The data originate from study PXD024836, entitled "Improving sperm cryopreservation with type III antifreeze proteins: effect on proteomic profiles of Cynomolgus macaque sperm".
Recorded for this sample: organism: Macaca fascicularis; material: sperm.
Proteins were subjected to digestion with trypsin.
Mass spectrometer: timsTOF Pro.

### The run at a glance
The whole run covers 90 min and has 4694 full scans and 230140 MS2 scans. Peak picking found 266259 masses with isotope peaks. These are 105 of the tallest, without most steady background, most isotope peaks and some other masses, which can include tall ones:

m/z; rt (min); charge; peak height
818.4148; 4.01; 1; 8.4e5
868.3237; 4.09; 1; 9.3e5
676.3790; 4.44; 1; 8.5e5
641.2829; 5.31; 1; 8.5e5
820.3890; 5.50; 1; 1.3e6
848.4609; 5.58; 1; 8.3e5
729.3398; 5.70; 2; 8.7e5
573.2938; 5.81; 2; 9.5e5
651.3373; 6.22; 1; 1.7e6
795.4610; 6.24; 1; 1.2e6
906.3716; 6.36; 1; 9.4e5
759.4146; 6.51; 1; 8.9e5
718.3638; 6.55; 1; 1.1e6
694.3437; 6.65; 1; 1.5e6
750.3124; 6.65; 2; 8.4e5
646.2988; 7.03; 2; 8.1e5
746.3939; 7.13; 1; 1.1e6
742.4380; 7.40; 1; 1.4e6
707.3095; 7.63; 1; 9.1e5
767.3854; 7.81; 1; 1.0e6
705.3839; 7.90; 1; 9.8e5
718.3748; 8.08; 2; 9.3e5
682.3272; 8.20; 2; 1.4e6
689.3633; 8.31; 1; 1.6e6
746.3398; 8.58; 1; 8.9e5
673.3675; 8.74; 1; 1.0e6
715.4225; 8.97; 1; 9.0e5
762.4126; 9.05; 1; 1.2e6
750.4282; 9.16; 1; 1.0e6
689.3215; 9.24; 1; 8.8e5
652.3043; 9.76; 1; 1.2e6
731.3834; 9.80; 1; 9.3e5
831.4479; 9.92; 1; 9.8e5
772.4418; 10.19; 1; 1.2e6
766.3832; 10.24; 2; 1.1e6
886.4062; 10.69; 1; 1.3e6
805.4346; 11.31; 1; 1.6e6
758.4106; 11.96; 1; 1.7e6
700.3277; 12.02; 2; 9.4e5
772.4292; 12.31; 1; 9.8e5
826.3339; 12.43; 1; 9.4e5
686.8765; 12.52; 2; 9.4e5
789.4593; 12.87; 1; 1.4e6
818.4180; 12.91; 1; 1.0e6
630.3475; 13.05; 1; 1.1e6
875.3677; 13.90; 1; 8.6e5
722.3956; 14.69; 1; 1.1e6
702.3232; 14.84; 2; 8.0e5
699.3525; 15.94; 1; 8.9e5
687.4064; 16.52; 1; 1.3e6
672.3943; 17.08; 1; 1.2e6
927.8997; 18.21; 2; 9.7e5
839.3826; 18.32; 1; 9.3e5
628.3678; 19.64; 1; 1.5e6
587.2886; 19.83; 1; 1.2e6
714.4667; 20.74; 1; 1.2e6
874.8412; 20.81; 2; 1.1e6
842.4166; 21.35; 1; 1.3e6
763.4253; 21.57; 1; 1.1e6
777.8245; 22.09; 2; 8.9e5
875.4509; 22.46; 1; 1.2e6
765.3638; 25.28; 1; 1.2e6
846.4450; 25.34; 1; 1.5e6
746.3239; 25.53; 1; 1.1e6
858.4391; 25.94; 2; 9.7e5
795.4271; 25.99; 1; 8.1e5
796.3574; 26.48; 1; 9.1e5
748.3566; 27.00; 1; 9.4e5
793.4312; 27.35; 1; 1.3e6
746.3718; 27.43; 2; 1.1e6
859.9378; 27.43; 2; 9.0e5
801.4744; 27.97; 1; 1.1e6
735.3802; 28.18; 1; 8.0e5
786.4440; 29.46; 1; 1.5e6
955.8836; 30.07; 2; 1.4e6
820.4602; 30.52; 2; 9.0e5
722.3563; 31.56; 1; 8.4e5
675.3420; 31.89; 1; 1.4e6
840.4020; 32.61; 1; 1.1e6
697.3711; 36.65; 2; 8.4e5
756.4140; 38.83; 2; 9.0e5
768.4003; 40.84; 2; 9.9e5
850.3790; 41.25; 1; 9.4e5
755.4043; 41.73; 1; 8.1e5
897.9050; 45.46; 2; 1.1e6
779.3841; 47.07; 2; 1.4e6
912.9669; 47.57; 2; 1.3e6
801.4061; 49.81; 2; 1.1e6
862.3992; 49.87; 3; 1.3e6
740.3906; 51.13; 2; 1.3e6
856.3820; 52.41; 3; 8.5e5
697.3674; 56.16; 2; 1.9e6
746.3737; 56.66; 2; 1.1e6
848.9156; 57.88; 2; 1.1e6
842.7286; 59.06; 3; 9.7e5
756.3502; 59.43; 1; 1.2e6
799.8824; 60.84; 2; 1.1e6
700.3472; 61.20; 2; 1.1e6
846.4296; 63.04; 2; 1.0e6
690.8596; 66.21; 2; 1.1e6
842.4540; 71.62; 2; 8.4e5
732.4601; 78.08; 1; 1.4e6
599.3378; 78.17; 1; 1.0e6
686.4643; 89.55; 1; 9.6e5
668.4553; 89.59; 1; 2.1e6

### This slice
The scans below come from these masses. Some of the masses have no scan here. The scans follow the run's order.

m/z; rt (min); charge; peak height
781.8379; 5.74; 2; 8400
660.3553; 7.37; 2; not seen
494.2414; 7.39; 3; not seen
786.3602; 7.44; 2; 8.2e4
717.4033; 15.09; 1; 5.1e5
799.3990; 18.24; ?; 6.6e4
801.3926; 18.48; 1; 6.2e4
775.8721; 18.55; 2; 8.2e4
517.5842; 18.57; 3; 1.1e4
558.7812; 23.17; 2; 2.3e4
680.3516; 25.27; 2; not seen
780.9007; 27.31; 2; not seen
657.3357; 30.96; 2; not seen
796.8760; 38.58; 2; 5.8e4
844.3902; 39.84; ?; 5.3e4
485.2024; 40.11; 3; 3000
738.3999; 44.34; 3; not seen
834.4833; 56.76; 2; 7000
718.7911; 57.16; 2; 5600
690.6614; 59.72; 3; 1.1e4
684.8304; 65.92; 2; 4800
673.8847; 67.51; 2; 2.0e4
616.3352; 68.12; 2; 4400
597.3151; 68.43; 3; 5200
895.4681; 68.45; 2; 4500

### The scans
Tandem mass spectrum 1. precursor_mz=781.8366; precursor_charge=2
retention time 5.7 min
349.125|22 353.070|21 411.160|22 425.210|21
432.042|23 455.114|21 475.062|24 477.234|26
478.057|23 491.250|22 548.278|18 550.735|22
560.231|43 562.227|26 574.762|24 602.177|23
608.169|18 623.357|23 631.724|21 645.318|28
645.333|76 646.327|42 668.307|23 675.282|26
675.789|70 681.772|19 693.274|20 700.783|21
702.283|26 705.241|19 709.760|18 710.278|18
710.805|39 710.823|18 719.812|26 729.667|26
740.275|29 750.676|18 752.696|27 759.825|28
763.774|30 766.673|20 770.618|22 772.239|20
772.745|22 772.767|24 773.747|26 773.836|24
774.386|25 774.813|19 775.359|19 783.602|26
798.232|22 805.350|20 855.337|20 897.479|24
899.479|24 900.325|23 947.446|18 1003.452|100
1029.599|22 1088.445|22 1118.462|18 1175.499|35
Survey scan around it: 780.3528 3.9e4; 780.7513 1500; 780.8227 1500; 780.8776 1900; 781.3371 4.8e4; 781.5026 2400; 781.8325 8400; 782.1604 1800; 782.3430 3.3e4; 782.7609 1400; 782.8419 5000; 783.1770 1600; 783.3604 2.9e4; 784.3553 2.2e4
Ions assigned: 477.234 y5; 548.278 y6; 550.735 y11-H2O++; 560.231 b7; 645.333 y7; 675.282 y14++; 702.283 y15-NH3++; 710.805 y15++; 805.350 y8; 900.325 b10-H2O; 1003.452 y10; 1118.462 y11; 1175.499 y12
Matches:
1. AAASSGDPTC[Carbamidomethyl]PAAGSSR	very strong

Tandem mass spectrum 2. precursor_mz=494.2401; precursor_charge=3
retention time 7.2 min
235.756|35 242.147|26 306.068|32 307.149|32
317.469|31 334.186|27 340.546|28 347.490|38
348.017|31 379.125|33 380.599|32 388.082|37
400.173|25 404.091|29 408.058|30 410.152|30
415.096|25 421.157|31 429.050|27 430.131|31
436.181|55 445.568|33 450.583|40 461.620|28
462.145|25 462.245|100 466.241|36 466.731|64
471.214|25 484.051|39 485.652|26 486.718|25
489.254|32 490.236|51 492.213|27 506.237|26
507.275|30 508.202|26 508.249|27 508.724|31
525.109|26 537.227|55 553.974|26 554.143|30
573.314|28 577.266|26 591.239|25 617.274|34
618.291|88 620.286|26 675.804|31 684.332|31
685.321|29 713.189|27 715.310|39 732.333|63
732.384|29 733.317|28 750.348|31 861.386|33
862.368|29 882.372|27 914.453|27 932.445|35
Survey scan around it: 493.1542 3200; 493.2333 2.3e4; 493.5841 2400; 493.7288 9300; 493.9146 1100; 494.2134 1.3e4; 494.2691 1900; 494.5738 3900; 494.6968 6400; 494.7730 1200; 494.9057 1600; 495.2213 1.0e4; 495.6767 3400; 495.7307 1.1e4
Ions assigned: 242.147 b2; 436.181 y3; 537.227 y4; 618.291 y5-H2O; 620.286 y10++; 675.804 y11-NH3++; 733.317 y6
Matches:
1. LQLQHQN[Ammonia-loss]VTC[Carbamidomethyl]EK	very weak
2. LQLQHQ[Ammonia-loss]NVTC[Carbamidomethyl]EK	very weak
3. LQLQ[Ammonia-loss]HQNVTC[Carbamidomethyl]EK	very weak

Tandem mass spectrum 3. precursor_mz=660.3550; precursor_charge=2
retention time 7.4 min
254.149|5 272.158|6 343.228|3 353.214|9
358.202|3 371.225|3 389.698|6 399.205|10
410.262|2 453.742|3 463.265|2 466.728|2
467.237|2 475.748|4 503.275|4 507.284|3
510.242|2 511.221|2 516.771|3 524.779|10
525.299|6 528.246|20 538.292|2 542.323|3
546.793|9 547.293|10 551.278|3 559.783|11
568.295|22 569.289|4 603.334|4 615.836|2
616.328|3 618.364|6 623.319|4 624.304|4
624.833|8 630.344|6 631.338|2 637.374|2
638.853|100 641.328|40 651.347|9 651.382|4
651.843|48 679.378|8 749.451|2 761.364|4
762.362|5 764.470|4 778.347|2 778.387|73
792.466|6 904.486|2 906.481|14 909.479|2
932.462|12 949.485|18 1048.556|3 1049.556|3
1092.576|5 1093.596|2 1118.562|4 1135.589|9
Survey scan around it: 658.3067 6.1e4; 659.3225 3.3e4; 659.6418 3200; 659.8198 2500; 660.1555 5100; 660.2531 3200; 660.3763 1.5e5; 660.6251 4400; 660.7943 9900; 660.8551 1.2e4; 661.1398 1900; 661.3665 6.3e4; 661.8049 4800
Ions assigned: 254.149 b3-H2O; 272.158 b3; 343.228 a4; 353.214 b4-H2O; 358.202 internal SVK[Carbamyl]; 371.225 b4; 389.698 y6++; 399.205 y3; 466.728 y7-NH3++; 511.221 y4-NH3; 524.779 y8++; 525.299 b5-NH3; 528.246 y4; 542.323 b5; 559.783 y9-NH3++; 568.295 y9++; 615.836 y10-H2O++; 616.328 y10-NH3++; 623.319 y5-H2O; 624.304 y5-NH3; 624.833 y10++; 641.328 y5; 651.347 precursor-H2O++; 651.382 a6; 651.843 precursor-NH3++; 679.378 b6; 761.364 y6-NH3; 764.470 a7; 778.387 y6; 792.466 b7; 904.486 b8-NH3; 932.462 y7-NH3; 949.485 y7; 1048.556 y8; 1049.556 y8 isotope; 1118.562 y9-NH3; 1135.589 y9
Matches:
1. ALSVK[Carbamyl]HLESHR	strong

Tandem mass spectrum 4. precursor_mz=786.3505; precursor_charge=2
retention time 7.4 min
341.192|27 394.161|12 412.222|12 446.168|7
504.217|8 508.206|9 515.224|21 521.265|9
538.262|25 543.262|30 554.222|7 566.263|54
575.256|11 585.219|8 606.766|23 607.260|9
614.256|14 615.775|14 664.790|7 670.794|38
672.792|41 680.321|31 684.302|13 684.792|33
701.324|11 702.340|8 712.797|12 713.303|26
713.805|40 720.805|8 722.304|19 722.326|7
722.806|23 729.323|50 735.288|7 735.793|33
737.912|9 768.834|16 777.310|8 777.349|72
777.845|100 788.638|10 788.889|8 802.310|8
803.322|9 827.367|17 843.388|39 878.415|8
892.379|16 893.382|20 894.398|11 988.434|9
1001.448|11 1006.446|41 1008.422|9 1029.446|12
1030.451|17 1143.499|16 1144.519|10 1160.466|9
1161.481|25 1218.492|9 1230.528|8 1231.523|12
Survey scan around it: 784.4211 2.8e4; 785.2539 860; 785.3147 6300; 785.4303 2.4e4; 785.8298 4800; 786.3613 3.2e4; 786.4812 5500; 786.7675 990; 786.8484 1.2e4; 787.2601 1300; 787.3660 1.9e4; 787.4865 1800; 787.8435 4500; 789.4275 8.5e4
Ions assigned: 341.192 y3; 412.222 y4; 515.224 b8++; 543.262 y5; 566.263 b5; 606.766 y10-H2O++; 607.260 b10-H2O++; 615.775 y10++; 672.792 y11++; 680.321 y6; 684.792 b11++; 713.303 b12++; 713.805 b12++ isotope; 720.805 y12-H2O++; 729.323 b6; 777.349 precursor-H2O++; 777.845 precursor-NH3++; 843.388 y7; 892.379 b7; 1001.448 a8; 1006.446 y8; 1029.446 b8; 1143.499 y9; 1160.466 b9; 1230.528 y10; 1231.523 b10
Matches:
1. LNNSHYYHMAHGK	very strong

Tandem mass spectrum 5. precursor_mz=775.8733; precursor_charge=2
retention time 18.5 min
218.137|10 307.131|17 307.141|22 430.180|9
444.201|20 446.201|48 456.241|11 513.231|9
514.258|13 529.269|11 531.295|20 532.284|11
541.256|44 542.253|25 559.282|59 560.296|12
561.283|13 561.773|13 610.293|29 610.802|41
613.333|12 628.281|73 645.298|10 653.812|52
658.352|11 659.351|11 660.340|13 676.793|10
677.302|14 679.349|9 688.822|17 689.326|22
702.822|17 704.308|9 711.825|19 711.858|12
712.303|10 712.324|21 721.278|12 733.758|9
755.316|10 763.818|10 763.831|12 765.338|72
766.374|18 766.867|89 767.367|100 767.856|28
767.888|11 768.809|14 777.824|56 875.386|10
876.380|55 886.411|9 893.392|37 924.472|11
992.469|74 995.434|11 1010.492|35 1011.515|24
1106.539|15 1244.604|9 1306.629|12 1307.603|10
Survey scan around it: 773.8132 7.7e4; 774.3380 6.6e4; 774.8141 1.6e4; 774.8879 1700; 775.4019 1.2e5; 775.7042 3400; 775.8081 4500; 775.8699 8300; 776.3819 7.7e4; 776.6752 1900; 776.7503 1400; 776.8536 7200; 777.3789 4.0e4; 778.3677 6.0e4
Ions assigned: 307.141 y2; 444.201 y3; 446.201 b4; 541.256 y4; 542.253 b5-NH3; 559.282 b5; 610.293 y10++; 628.281 y5; 645.298 y11-NH3++; 653.812 y11++; 658.352 b6; 702.822 b12++; 765.338 y6; 766.867 precursor-H2O++; 767.367 precursor-NH3++; 875.386 y7-H2O; 876.380 y7-NH3; 893.392 y7; 992.469 y8; 1010.492 b9; 1244.604 b11; 1306.629 y11
Matches:
1. MISNIVQHSPHC[Carbamidomethyl]K	very strong

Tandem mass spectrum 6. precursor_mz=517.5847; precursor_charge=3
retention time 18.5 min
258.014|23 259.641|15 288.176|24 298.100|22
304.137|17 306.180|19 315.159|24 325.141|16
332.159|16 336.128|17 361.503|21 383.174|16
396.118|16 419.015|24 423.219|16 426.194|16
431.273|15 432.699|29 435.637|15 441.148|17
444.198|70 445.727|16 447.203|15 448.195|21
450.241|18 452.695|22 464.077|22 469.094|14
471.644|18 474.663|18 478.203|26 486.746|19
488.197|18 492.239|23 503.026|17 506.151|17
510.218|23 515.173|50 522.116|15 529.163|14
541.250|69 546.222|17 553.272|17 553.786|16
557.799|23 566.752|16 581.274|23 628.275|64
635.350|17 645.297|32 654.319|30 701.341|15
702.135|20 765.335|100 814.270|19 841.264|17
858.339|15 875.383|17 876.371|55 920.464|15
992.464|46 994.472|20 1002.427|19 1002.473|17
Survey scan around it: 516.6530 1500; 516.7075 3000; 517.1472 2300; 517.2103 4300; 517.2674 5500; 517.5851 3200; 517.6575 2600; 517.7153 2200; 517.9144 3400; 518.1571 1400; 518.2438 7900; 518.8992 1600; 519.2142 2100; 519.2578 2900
The same neutral mass as scan 5, in a different charge state and at about the same time. Shared peaks include scan 5's y3, y4, y5, y6 and y8.
Ions assigned: 332.159 b3; 383.174 y6++; 444.198 y3; 447.203 y7++; 541.250 y4; 553.272 y9++; 628.275 y5; 645.297 y11-NH3++; 701.341 y12-H2O++; 765.335 y6; 875.383 y7-H2O; 876.371 y7-NH3; 992.464 y8
Matches:
1. MISNIVQHSPHC[Carbamidomethyl]K	very strong

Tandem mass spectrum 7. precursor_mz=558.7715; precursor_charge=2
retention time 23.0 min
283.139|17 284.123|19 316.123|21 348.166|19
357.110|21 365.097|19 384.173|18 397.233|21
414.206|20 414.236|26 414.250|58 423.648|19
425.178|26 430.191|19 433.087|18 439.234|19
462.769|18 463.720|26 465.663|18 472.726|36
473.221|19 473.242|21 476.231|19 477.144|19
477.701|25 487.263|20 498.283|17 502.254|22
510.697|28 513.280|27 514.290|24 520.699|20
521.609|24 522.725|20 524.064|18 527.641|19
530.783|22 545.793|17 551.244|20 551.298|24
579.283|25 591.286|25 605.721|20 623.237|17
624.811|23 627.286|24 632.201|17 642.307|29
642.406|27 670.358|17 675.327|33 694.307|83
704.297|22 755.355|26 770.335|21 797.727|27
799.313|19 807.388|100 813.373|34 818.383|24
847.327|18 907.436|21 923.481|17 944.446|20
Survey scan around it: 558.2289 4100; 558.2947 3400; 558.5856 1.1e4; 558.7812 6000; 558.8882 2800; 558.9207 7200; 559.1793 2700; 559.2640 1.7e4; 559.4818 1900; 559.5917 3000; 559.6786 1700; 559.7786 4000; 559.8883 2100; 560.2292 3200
Ions assigned: 463.720 y7-H2O++; 472.726 y7++; 579.283 y4; 694.307 y5; 807.388 y6; 813.373 b7; 944.446 y7
Matches:
1. TAHLDQFER	very strong

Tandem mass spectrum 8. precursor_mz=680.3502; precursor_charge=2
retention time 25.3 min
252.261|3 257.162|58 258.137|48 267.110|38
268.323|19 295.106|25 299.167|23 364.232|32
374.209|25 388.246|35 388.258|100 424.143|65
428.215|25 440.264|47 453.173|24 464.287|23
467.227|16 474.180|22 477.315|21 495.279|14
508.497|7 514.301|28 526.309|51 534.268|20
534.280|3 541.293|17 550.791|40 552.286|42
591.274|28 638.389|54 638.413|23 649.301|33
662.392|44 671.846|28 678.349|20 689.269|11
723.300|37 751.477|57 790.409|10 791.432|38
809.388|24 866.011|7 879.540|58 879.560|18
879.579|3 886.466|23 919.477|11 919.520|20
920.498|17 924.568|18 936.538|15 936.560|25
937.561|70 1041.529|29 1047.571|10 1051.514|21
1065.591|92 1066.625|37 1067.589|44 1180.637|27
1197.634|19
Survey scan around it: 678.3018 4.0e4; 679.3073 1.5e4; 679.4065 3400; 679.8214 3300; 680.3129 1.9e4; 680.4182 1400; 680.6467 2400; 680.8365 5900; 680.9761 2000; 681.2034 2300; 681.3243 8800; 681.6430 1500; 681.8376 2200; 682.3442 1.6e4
Ions assigned: 267.110 a2; 295.106 b2; 299.167 internal GQI; 364.232 internal ILH; 388.258 y3; 424.143 b3; 440.264 y7++; 477.315 internal ILHL; 534.268 b9-H2O++; 638.389 y5; 671.846 precursor-NH3++; 751.477 y6; 879.540 y7; 919.520 y8-NH3; 936.560 y8; 1047.571 y9-H2O; 1065.591 y9
Matches:
1. YMEGQILHLQK	very strong

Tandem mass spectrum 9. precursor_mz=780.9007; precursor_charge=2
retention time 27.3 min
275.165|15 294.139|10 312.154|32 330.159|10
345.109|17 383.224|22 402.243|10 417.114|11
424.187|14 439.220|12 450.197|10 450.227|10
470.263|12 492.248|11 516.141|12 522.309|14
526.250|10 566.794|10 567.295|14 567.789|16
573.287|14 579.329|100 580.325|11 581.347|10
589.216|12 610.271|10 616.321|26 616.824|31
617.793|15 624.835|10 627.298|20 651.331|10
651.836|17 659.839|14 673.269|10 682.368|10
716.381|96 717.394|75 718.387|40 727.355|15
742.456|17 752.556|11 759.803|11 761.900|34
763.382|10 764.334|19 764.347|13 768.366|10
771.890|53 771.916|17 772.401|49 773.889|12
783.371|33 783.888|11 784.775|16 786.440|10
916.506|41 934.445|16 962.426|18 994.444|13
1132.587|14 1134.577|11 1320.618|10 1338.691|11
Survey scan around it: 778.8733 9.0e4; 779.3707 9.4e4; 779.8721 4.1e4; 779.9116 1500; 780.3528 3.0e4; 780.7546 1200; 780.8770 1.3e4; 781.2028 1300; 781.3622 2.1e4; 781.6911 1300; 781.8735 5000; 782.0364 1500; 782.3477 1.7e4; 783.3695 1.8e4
Ions assigned: 312.154 b3-H2O; 330.159 b3; 522.309 y4; 566.794 y10++; 567.295 y10++ isotope; 579.329 y5; 616.321 y11++; 616.824 y11++ isotope; 627.298 b6-H2O; 651.331 y12-NH3++; 659.839 y12++; 716.381 y6; 771.916 precursor-H2O++; 772.401 precursor-NH3++; 916.506 y8; 1132.587 y10
Matches:
1. ELSVSESIHGPLHR	very strong

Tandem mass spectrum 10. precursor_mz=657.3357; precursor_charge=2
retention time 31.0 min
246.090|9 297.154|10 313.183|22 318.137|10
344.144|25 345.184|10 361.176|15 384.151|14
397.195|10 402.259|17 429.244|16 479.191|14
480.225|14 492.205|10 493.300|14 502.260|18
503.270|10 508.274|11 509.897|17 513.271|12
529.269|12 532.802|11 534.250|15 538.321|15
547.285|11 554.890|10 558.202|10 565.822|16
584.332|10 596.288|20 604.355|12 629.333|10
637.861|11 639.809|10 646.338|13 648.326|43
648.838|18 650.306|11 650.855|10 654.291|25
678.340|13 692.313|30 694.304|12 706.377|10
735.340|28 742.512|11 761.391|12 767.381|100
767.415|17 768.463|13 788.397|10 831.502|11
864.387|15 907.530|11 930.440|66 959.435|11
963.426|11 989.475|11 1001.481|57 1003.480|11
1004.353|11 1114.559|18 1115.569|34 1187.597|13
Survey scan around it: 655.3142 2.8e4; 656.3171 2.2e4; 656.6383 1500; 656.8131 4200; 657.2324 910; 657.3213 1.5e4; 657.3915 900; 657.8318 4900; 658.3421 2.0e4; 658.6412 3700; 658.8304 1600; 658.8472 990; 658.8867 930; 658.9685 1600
Ions assigned: 313.183 b3; 529.269 b5-H2O; 534.250 internal YLEQ; 547.285 b5; 648.326 precursor-H2O++; 654.291 y5; 767.381 y6; 930.440 y7; 1001.481 y8; 1114.559 y9
Matches:
1. QALAYLEQSYK	moderate

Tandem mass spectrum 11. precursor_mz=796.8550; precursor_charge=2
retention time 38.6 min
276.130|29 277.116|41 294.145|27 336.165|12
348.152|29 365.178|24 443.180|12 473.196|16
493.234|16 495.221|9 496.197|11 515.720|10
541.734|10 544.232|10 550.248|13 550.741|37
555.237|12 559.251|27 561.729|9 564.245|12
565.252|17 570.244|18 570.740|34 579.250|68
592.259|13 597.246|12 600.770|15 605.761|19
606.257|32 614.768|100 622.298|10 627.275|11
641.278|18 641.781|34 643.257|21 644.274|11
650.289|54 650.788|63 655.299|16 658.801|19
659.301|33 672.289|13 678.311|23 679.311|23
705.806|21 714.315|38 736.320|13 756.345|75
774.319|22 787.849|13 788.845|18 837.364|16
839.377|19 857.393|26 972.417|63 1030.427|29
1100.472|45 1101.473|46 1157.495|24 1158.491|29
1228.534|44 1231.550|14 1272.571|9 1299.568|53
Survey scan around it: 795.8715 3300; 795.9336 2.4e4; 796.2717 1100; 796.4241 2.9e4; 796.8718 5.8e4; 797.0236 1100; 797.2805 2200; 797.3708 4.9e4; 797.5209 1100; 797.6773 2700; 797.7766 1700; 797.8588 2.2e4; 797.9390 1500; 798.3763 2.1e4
Ions assigned: 276.130 y2-H2O; 277.116 y2-NH3; 294.145 y2; 336.165 b3; 348.152 y3-NH3; 365.178 y3; 493.234 y5; 496.197 b4; 541.734 b9-H2O++; 550.741 b9++; 570.244 b10-H2O++; 570.740 b10-NH3++; 579.250 b10++; 605.761 b11-H2O++; 606.257 b11-NH3++; 614.768 b11++; 641.278 b12-H2O++; 641.781 b12-NH3++; 643.257 b5; 650.289 b12++; 650.788 b12++ isotope; 655.299 internal PHC[Carbamidomethyl]FL; 705.806 b13-NH3++; 714.315 b13++; 736.320 y7; 756.345 b6; 787.849 precursor-H2O++; 837.364 y8; 839.377 b7-H2O; 857.393 b7; 972.417 b8; 1100.472 b9; 1101.473 b9 isotope; 1157.495 b10; 1158.491 b10 isotope; 1228.534 b11; 1299.568 b12
Matches:
1. TPHC[Carbamidomethyl]FLTDQGAAQF	very strong

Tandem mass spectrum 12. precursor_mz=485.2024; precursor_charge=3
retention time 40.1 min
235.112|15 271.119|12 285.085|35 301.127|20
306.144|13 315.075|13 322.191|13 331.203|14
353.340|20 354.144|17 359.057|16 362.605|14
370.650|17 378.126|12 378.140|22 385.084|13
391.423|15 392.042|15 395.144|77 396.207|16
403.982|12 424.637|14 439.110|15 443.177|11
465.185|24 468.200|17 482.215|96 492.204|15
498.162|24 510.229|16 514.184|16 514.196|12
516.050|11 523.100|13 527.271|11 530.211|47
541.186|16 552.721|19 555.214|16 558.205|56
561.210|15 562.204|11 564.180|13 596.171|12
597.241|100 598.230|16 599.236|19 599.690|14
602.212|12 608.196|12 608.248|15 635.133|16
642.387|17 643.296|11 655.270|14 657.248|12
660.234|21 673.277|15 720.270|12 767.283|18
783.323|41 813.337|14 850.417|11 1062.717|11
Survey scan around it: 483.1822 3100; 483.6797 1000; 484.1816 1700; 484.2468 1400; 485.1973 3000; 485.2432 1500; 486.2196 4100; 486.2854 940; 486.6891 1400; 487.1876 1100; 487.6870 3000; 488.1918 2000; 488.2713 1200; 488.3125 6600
Ions assigned: 322.191 y2; 395.144 b3; 465.185 y3-NH3; 482.215 y3; 530.211 a4; 558.205 b4; 597.241 y4; 783.323 y5
Matches:
1. C[Carbamidomethyl]PHYLWDC[Carbamidomethyl]FR	very strong

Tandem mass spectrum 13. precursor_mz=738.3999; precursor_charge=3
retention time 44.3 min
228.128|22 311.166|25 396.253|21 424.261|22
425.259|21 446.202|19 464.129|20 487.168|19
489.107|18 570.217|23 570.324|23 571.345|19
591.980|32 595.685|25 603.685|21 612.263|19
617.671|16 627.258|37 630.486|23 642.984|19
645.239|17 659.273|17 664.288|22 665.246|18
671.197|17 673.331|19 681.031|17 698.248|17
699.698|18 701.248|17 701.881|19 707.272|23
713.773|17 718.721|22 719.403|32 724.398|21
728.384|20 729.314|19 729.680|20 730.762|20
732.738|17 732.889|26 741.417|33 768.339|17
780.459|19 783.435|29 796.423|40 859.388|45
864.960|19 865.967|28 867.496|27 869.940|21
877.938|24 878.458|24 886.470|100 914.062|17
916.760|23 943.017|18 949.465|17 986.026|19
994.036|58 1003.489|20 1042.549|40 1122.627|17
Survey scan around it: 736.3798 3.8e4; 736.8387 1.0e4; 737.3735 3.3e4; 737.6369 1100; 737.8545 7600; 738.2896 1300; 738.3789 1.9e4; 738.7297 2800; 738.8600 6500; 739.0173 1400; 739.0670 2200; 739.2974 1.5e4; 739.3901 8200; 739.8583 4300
Ions assigned: 228.128 b2; 311.166 b3-H2O; 424.261 b4-H2O; 570.324 y9++; 732.738 precursor-NH3+++; 780.459 y6; 796.423 y13-NH3++; 867.496 y7; 877.938 y14-NH3++; 886.470 y14++; 943.017 y15++; 1122.627 y9-NH3
Matches:
1. LNTIYQNNLTK[Carbamyl]SHIEIIR	very weak

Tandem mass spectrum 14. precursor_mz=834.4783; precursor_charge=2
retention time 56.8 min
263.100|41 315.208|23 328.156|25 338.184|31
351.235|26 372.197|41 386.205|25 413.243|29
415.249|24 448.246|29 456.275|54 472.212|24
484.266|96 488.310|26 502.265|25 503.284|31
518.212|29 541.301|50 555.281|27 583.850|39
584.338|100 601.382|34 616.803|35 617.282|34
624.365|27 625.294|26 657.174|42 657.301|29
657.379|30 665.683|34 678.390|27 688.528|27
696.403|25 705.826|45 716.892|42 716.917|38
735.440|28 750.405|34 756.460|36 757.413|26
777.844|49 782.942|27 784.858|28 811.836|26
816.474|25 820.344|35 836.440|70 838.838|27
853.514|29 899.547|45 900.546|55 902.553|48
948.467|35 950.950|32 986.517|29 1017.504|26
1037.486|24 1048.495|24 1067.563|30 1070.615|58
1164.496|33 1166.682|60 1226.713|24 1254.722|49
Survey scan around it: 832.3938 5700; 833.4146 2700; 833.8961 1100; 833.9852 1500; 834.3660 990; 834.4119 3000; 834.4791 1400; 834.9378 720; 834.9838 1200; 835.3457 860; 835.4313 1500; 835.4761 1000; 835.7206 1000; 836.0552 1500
Ions assigned: 415.249 b4; 484.266 b5-H2O; 488.310 y4; 583.850 y10++; 678.390 b7-H2O; 696.403 b7; 1067.563 b10; 1166.682 y10
Matches:
1. SLLTSPPAEK[Carbamyl]LVLTR	weak

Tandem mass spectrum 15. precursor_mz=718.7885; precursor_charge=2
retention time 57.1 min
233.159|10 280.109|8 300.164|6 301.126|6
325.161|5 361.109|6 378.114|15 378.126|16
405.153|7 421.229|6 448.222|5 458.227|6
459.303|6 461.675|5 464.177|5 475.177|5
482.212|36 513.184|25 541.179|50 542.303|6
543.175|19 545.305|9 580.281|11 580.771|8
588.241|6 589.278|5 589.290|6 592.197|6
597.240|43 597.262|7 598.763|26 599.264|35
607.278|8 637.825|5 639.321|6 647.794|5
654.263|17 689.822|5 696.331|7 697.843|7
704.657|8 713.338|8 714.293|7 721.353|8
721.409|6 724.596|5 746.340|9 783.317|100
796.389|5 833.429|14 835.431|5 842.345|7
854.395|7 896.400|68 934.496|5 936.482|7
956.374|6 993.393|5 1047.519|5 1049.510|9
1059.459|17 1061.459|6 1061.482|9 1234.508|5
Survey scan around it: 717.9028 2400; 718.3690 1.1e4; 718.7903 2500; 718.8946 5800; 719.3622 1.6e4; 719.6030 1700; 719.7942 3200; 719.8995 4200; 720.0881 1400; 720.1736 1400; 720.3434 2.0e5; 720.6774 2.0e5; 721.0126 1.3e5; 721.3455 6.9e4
Relative to scan 12, the neutral mass is about 17.02 Da lighter. Recurring here: scan 12's y3, y4 and y5. Shifted by that mass: that scan's b4 to 541.179.
Ions assigned: 301.126 internal HY; 482.212 y3; 513.184 a4; 541.179 b4; 597.240 y4; 598.763 y8++; 599.264 y8++ isotope; 654.263 b5; 783.317 y5; 896.400 y6; 1059.459 y7
Matches:
1. C[Pyro-carbamidomethyl]PHYLWDC[Carbamidomethyl]FR	moderate

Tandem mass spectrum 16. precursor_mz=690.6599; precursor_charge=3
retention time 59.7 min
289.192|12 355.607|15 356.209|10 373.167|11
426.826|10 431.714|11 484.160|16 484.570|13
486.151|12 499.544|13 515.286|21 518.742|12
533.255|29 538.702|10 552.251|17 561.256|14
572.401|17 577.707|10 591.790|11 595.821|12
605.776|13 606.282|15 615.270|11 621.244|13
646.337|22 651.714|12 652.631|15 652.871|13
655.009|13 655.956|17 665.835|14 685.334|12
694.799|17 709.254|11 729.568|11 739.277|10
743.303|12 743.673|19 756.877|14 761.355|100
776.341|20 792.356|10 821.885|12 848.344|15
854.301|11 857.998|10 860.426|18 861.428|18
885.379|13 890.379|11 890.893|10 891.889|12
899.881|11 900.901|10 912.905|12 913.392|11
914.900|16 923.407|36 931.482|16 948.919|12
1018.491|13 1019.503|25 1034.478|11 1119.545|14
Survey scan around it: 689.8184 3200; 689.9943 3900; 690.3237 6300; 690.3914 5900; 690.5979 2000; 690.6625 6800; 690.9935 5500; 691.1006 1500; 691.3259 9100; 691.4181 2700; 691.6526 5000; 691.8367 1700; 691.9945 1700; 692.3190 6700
Ions assigned: 518.742 y8++; 605.776 y10++; 606.282 y10++ isotope; 860.426 b7; 861.428 b7 isotope; 1018.491 y8-H2O
Matches:
1. SLLC[Carbamidomethyl]LLC[Carbamidomethyl]SSSQEHRDHK	very weak
2. TEVVETTQVYTEEETRR	very weak

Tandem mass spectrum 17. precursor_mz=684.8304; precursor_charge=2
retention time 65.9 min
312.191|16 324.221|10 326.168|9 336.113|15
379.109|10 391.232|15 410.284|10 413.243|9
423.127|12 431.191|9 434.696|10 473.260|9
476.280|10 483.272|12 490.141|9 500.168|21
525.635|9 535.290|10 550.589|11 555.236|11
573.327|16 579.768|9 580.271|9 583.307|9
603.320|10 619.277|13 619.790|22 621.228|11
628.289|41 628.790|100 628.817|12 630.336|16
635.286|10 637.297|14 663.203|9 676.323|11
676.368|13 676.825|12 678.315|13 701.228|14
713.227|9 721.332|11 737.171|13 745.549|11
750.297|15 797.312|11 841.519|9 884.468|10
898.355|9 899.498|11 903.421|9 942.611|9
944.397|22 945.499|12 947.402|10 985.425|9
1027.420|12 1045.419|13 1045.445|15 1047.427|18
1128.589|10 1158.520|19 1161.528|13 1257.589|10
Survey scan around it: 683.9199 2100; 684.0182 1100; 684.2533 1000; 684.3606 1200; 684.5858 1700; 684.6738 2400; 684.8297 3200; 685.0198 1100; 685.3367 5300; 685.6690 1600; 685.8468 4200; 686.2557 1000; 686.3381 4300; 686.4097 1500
Ions assigned: 312.191 internal PLT; 391.232 y3; 579.768 y9++; 580.271 y9++ isotope; 628.289 y10++; 637.297 y5; 676.323 precursor-NH3++; 676.825 precursor-NH3++ isotope; 944.397 y7; 1045.445 y8; 1158.520 y9
Matches:
1. LPLTFC[Carbamidomethyl]DMFPK	very strong

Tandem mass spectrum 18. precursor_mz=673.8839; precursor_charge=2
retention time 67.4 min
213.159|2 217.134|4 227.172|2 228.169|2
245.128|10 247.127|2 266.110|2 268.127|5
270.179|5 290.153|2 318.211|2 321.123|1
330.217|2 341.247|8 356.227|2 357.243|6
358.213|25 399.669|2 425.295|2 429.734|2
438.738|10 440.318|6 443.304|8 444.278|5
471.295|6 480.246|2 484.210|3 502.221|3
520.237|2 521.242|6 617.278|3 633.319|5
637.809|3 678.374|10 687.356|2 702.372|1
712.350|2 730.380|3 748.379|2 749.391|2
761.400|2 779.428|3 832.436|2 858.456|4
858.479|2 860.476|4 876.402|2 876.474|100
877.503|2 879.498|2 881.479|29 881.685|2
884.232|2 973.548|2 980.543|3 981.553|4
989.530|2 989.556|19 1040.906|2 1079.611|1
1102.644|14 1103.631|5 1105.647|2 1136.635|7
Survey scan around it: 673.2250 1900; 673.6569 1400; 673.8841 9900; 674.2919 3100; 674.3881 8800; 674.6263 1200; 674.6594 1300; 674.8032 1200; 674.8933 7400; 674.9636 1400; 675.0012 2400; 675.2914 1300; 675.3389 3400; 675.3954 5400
Ions assigned: 217.134 a2; 227.172 internal LL; 245.128 b2; 330.217 a3; 357.243 y3; 358.213 b3; 429.734 y8-H2O++; 438.738 y8++; 443.304 a4; 444.278 y4; 471.295 b4; 520.237 internal PTSFS; 678.374 y6; 761.400 y7-H2O; 779.428 y7; 858.479 y8-H2O; 876.474 y8; 989.556 y9; 1102.644 y10
Matches:
1. MLLIPTSFSPLK	very strong

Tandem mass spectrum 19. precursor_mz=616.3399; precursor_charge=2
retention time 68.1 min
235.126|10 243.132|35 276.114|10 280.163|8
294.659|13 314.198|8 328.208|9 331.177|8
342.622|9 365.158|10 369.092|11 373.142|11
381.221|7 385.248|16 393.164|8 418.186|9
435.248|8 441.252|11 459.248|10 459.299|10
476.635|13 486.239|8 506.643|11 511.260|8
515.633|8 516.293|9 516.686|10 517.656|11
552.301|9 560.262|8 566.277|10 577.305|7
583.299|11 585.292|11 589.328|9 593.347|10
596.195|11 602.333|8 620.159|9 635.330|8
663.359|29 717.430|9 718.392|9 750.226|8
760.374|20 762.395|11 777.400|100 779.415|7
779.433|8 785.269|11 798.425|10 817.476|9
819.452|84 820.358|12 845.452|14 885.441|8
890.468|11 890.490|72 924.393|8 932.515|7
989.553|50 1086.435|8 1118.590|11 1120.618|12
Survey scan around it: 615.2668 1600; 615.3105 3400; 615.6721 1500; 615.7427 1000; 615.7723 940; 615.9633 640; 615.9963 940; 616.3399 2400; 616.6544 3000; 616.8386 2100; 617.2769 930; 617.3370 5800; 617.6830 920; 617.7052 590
Ions assigned: 243.132 b2; 516.293 y4; 552.301 b5-NH3; 663.359 y5; 760.374 y6-NH3; 777.400 y6; 890.490 y7; 989.553 y8; 1118.590 y9
Matches:
1. LEVLNFMLPR	very strong

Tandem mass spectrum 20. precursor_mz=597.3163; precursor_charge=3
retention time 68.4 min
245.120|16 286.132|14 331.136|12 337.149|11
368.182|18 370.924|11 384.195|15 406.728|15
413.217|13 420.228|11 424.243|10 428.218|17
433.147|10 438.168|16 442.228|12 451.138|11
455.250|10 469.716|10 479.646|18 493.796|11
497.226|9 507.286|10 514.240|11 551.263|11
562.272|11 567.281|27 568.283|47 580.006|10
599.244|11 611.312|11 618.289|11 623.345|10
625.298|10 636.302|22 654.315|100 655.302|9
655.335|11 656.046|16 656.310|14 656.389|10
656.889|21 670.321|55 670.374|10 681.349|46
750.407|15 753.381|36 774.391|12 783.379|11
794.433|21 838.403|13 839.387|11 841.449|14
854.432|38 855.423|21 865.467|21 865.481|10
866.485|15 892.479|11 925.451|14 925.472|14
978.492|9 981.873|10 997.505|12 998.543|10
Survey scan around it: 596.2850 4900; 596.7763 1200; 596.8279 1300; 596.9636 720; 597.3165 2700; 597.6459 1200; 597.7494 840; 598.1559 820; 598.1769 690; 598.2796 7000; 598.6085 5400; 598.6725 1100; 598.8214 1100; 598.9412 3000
Ions assigned: 245.120 y2-NH3; 567.281 y5; 636.302 y6-H2O; 654.315 y6; 681.349 b8; 753.381 y7; 774.391 y16-NH3++; 794.433 b9; 854.432 y8; 865.481 b10; 925.472 y9; 978.492 y10-H2O
Matches:
1. AGPAAAELLAATVSTGFSR	strong

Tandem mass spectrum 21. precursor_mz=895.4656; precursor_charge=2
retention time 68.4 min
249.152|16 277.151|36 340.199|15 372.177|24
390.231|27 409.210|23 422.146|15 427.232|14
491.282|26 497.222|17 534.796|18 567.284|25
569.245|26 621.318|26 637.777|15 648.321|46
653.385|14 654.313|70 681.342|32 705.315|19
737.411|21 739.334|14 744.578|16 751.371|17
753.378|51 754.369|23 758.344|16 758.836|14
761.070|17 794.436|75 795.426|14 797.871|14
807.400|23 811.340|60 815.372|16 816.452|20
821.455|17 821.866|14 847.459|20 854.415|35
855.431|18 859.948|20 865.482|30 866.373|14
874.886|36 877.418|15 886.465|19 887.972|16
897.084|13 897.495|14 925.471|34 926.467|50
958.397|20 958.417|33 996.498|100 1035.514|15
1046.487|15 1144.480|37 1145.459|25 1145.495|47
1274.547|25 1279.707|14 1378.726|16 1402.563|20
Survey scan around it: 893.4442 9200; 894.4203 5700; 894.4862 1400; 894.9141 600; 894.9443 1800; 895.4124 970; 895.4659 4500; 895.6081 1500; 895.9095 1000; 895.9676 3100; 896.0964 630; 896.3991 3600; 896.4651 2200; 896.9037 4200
Same neutral mass as scan 20, in a different charge state and at about the same time. The peaks in common include that scan's b8, b9, b10, y5, y6, y7, y8 and y9.
Ions assigned: 409.210 y3; 567.284 y5; 654.313 y6; 681.342 b8; 753.378 y7; 794.436 b9; 847.459 b10-H2O; 854.415 y8; 859.948 y18++; 865.482 b10; 886.465 precursor-H2O++; 925.471 y9; 996.498 y10
Matches:
1. AGPAAAELLAATVSTGFSR	strong

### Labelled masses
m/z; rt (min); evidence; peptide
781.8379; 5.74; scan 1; AAASSGDPTC[Carbamidomethyl]PAAGSSR
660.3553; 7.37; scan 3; ALSVK[Carbamyl]HLESHR
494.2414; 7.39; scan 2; LQLQHQN[Ammonia-loss]VTC[Carbamidomethyl]EK (only a guess)
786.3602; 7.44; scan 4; LNNSHYYHMAHGK
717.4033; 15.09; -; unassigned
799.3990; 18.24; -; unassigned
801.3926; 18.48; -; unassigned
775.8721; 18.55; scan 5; MISNIVQHSPHC[Carbamidomethyl]K
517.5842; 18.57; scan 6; MISNIVQHSPHC[Carbamidomethyl]K
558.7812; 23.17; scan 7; TAHLDQFER
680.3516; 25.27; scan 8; YMEGQILHLQK
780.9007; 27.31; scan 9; ELSVSESIHGPLHR
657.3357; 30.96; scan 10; QALAYLEQSYK (uncertain)
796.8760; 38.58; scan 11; TPHC[Carbamidomethyl]FLTDQGAAQF
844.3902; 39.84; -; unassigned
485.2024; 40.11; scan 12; C[Carbamidomethyl]PHYLWDC[Carbamidomethyl]FR
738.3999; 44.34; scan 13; LNTIYQNNLTK[Carbamyl]SHIEIIR (only a guess)
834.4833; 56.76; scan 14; SLLTSPPAEK[Carbamyl]LVLTR (only a guess)
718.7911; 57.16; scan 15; C[Pyro-carbamidomethyl]PHYLWDC[Carbamidomethyl]FR (uncertain)
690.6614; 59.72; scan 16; SLLC[Carbamidomethyl]LLC[Carbamidomethyl]SSSQEHRDHK (only a guess)
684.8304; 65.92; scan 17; LPLTFC[Carbamidomethyl]DMFPK
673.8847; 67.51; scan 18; MLLIPTSFSPLK
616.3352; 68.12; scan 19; LEVLNFMLPR
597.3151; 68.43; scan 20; AGPAAAELLAATVSTGFSR
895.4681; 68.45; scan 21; AGPAAAELLAATVSTGFSR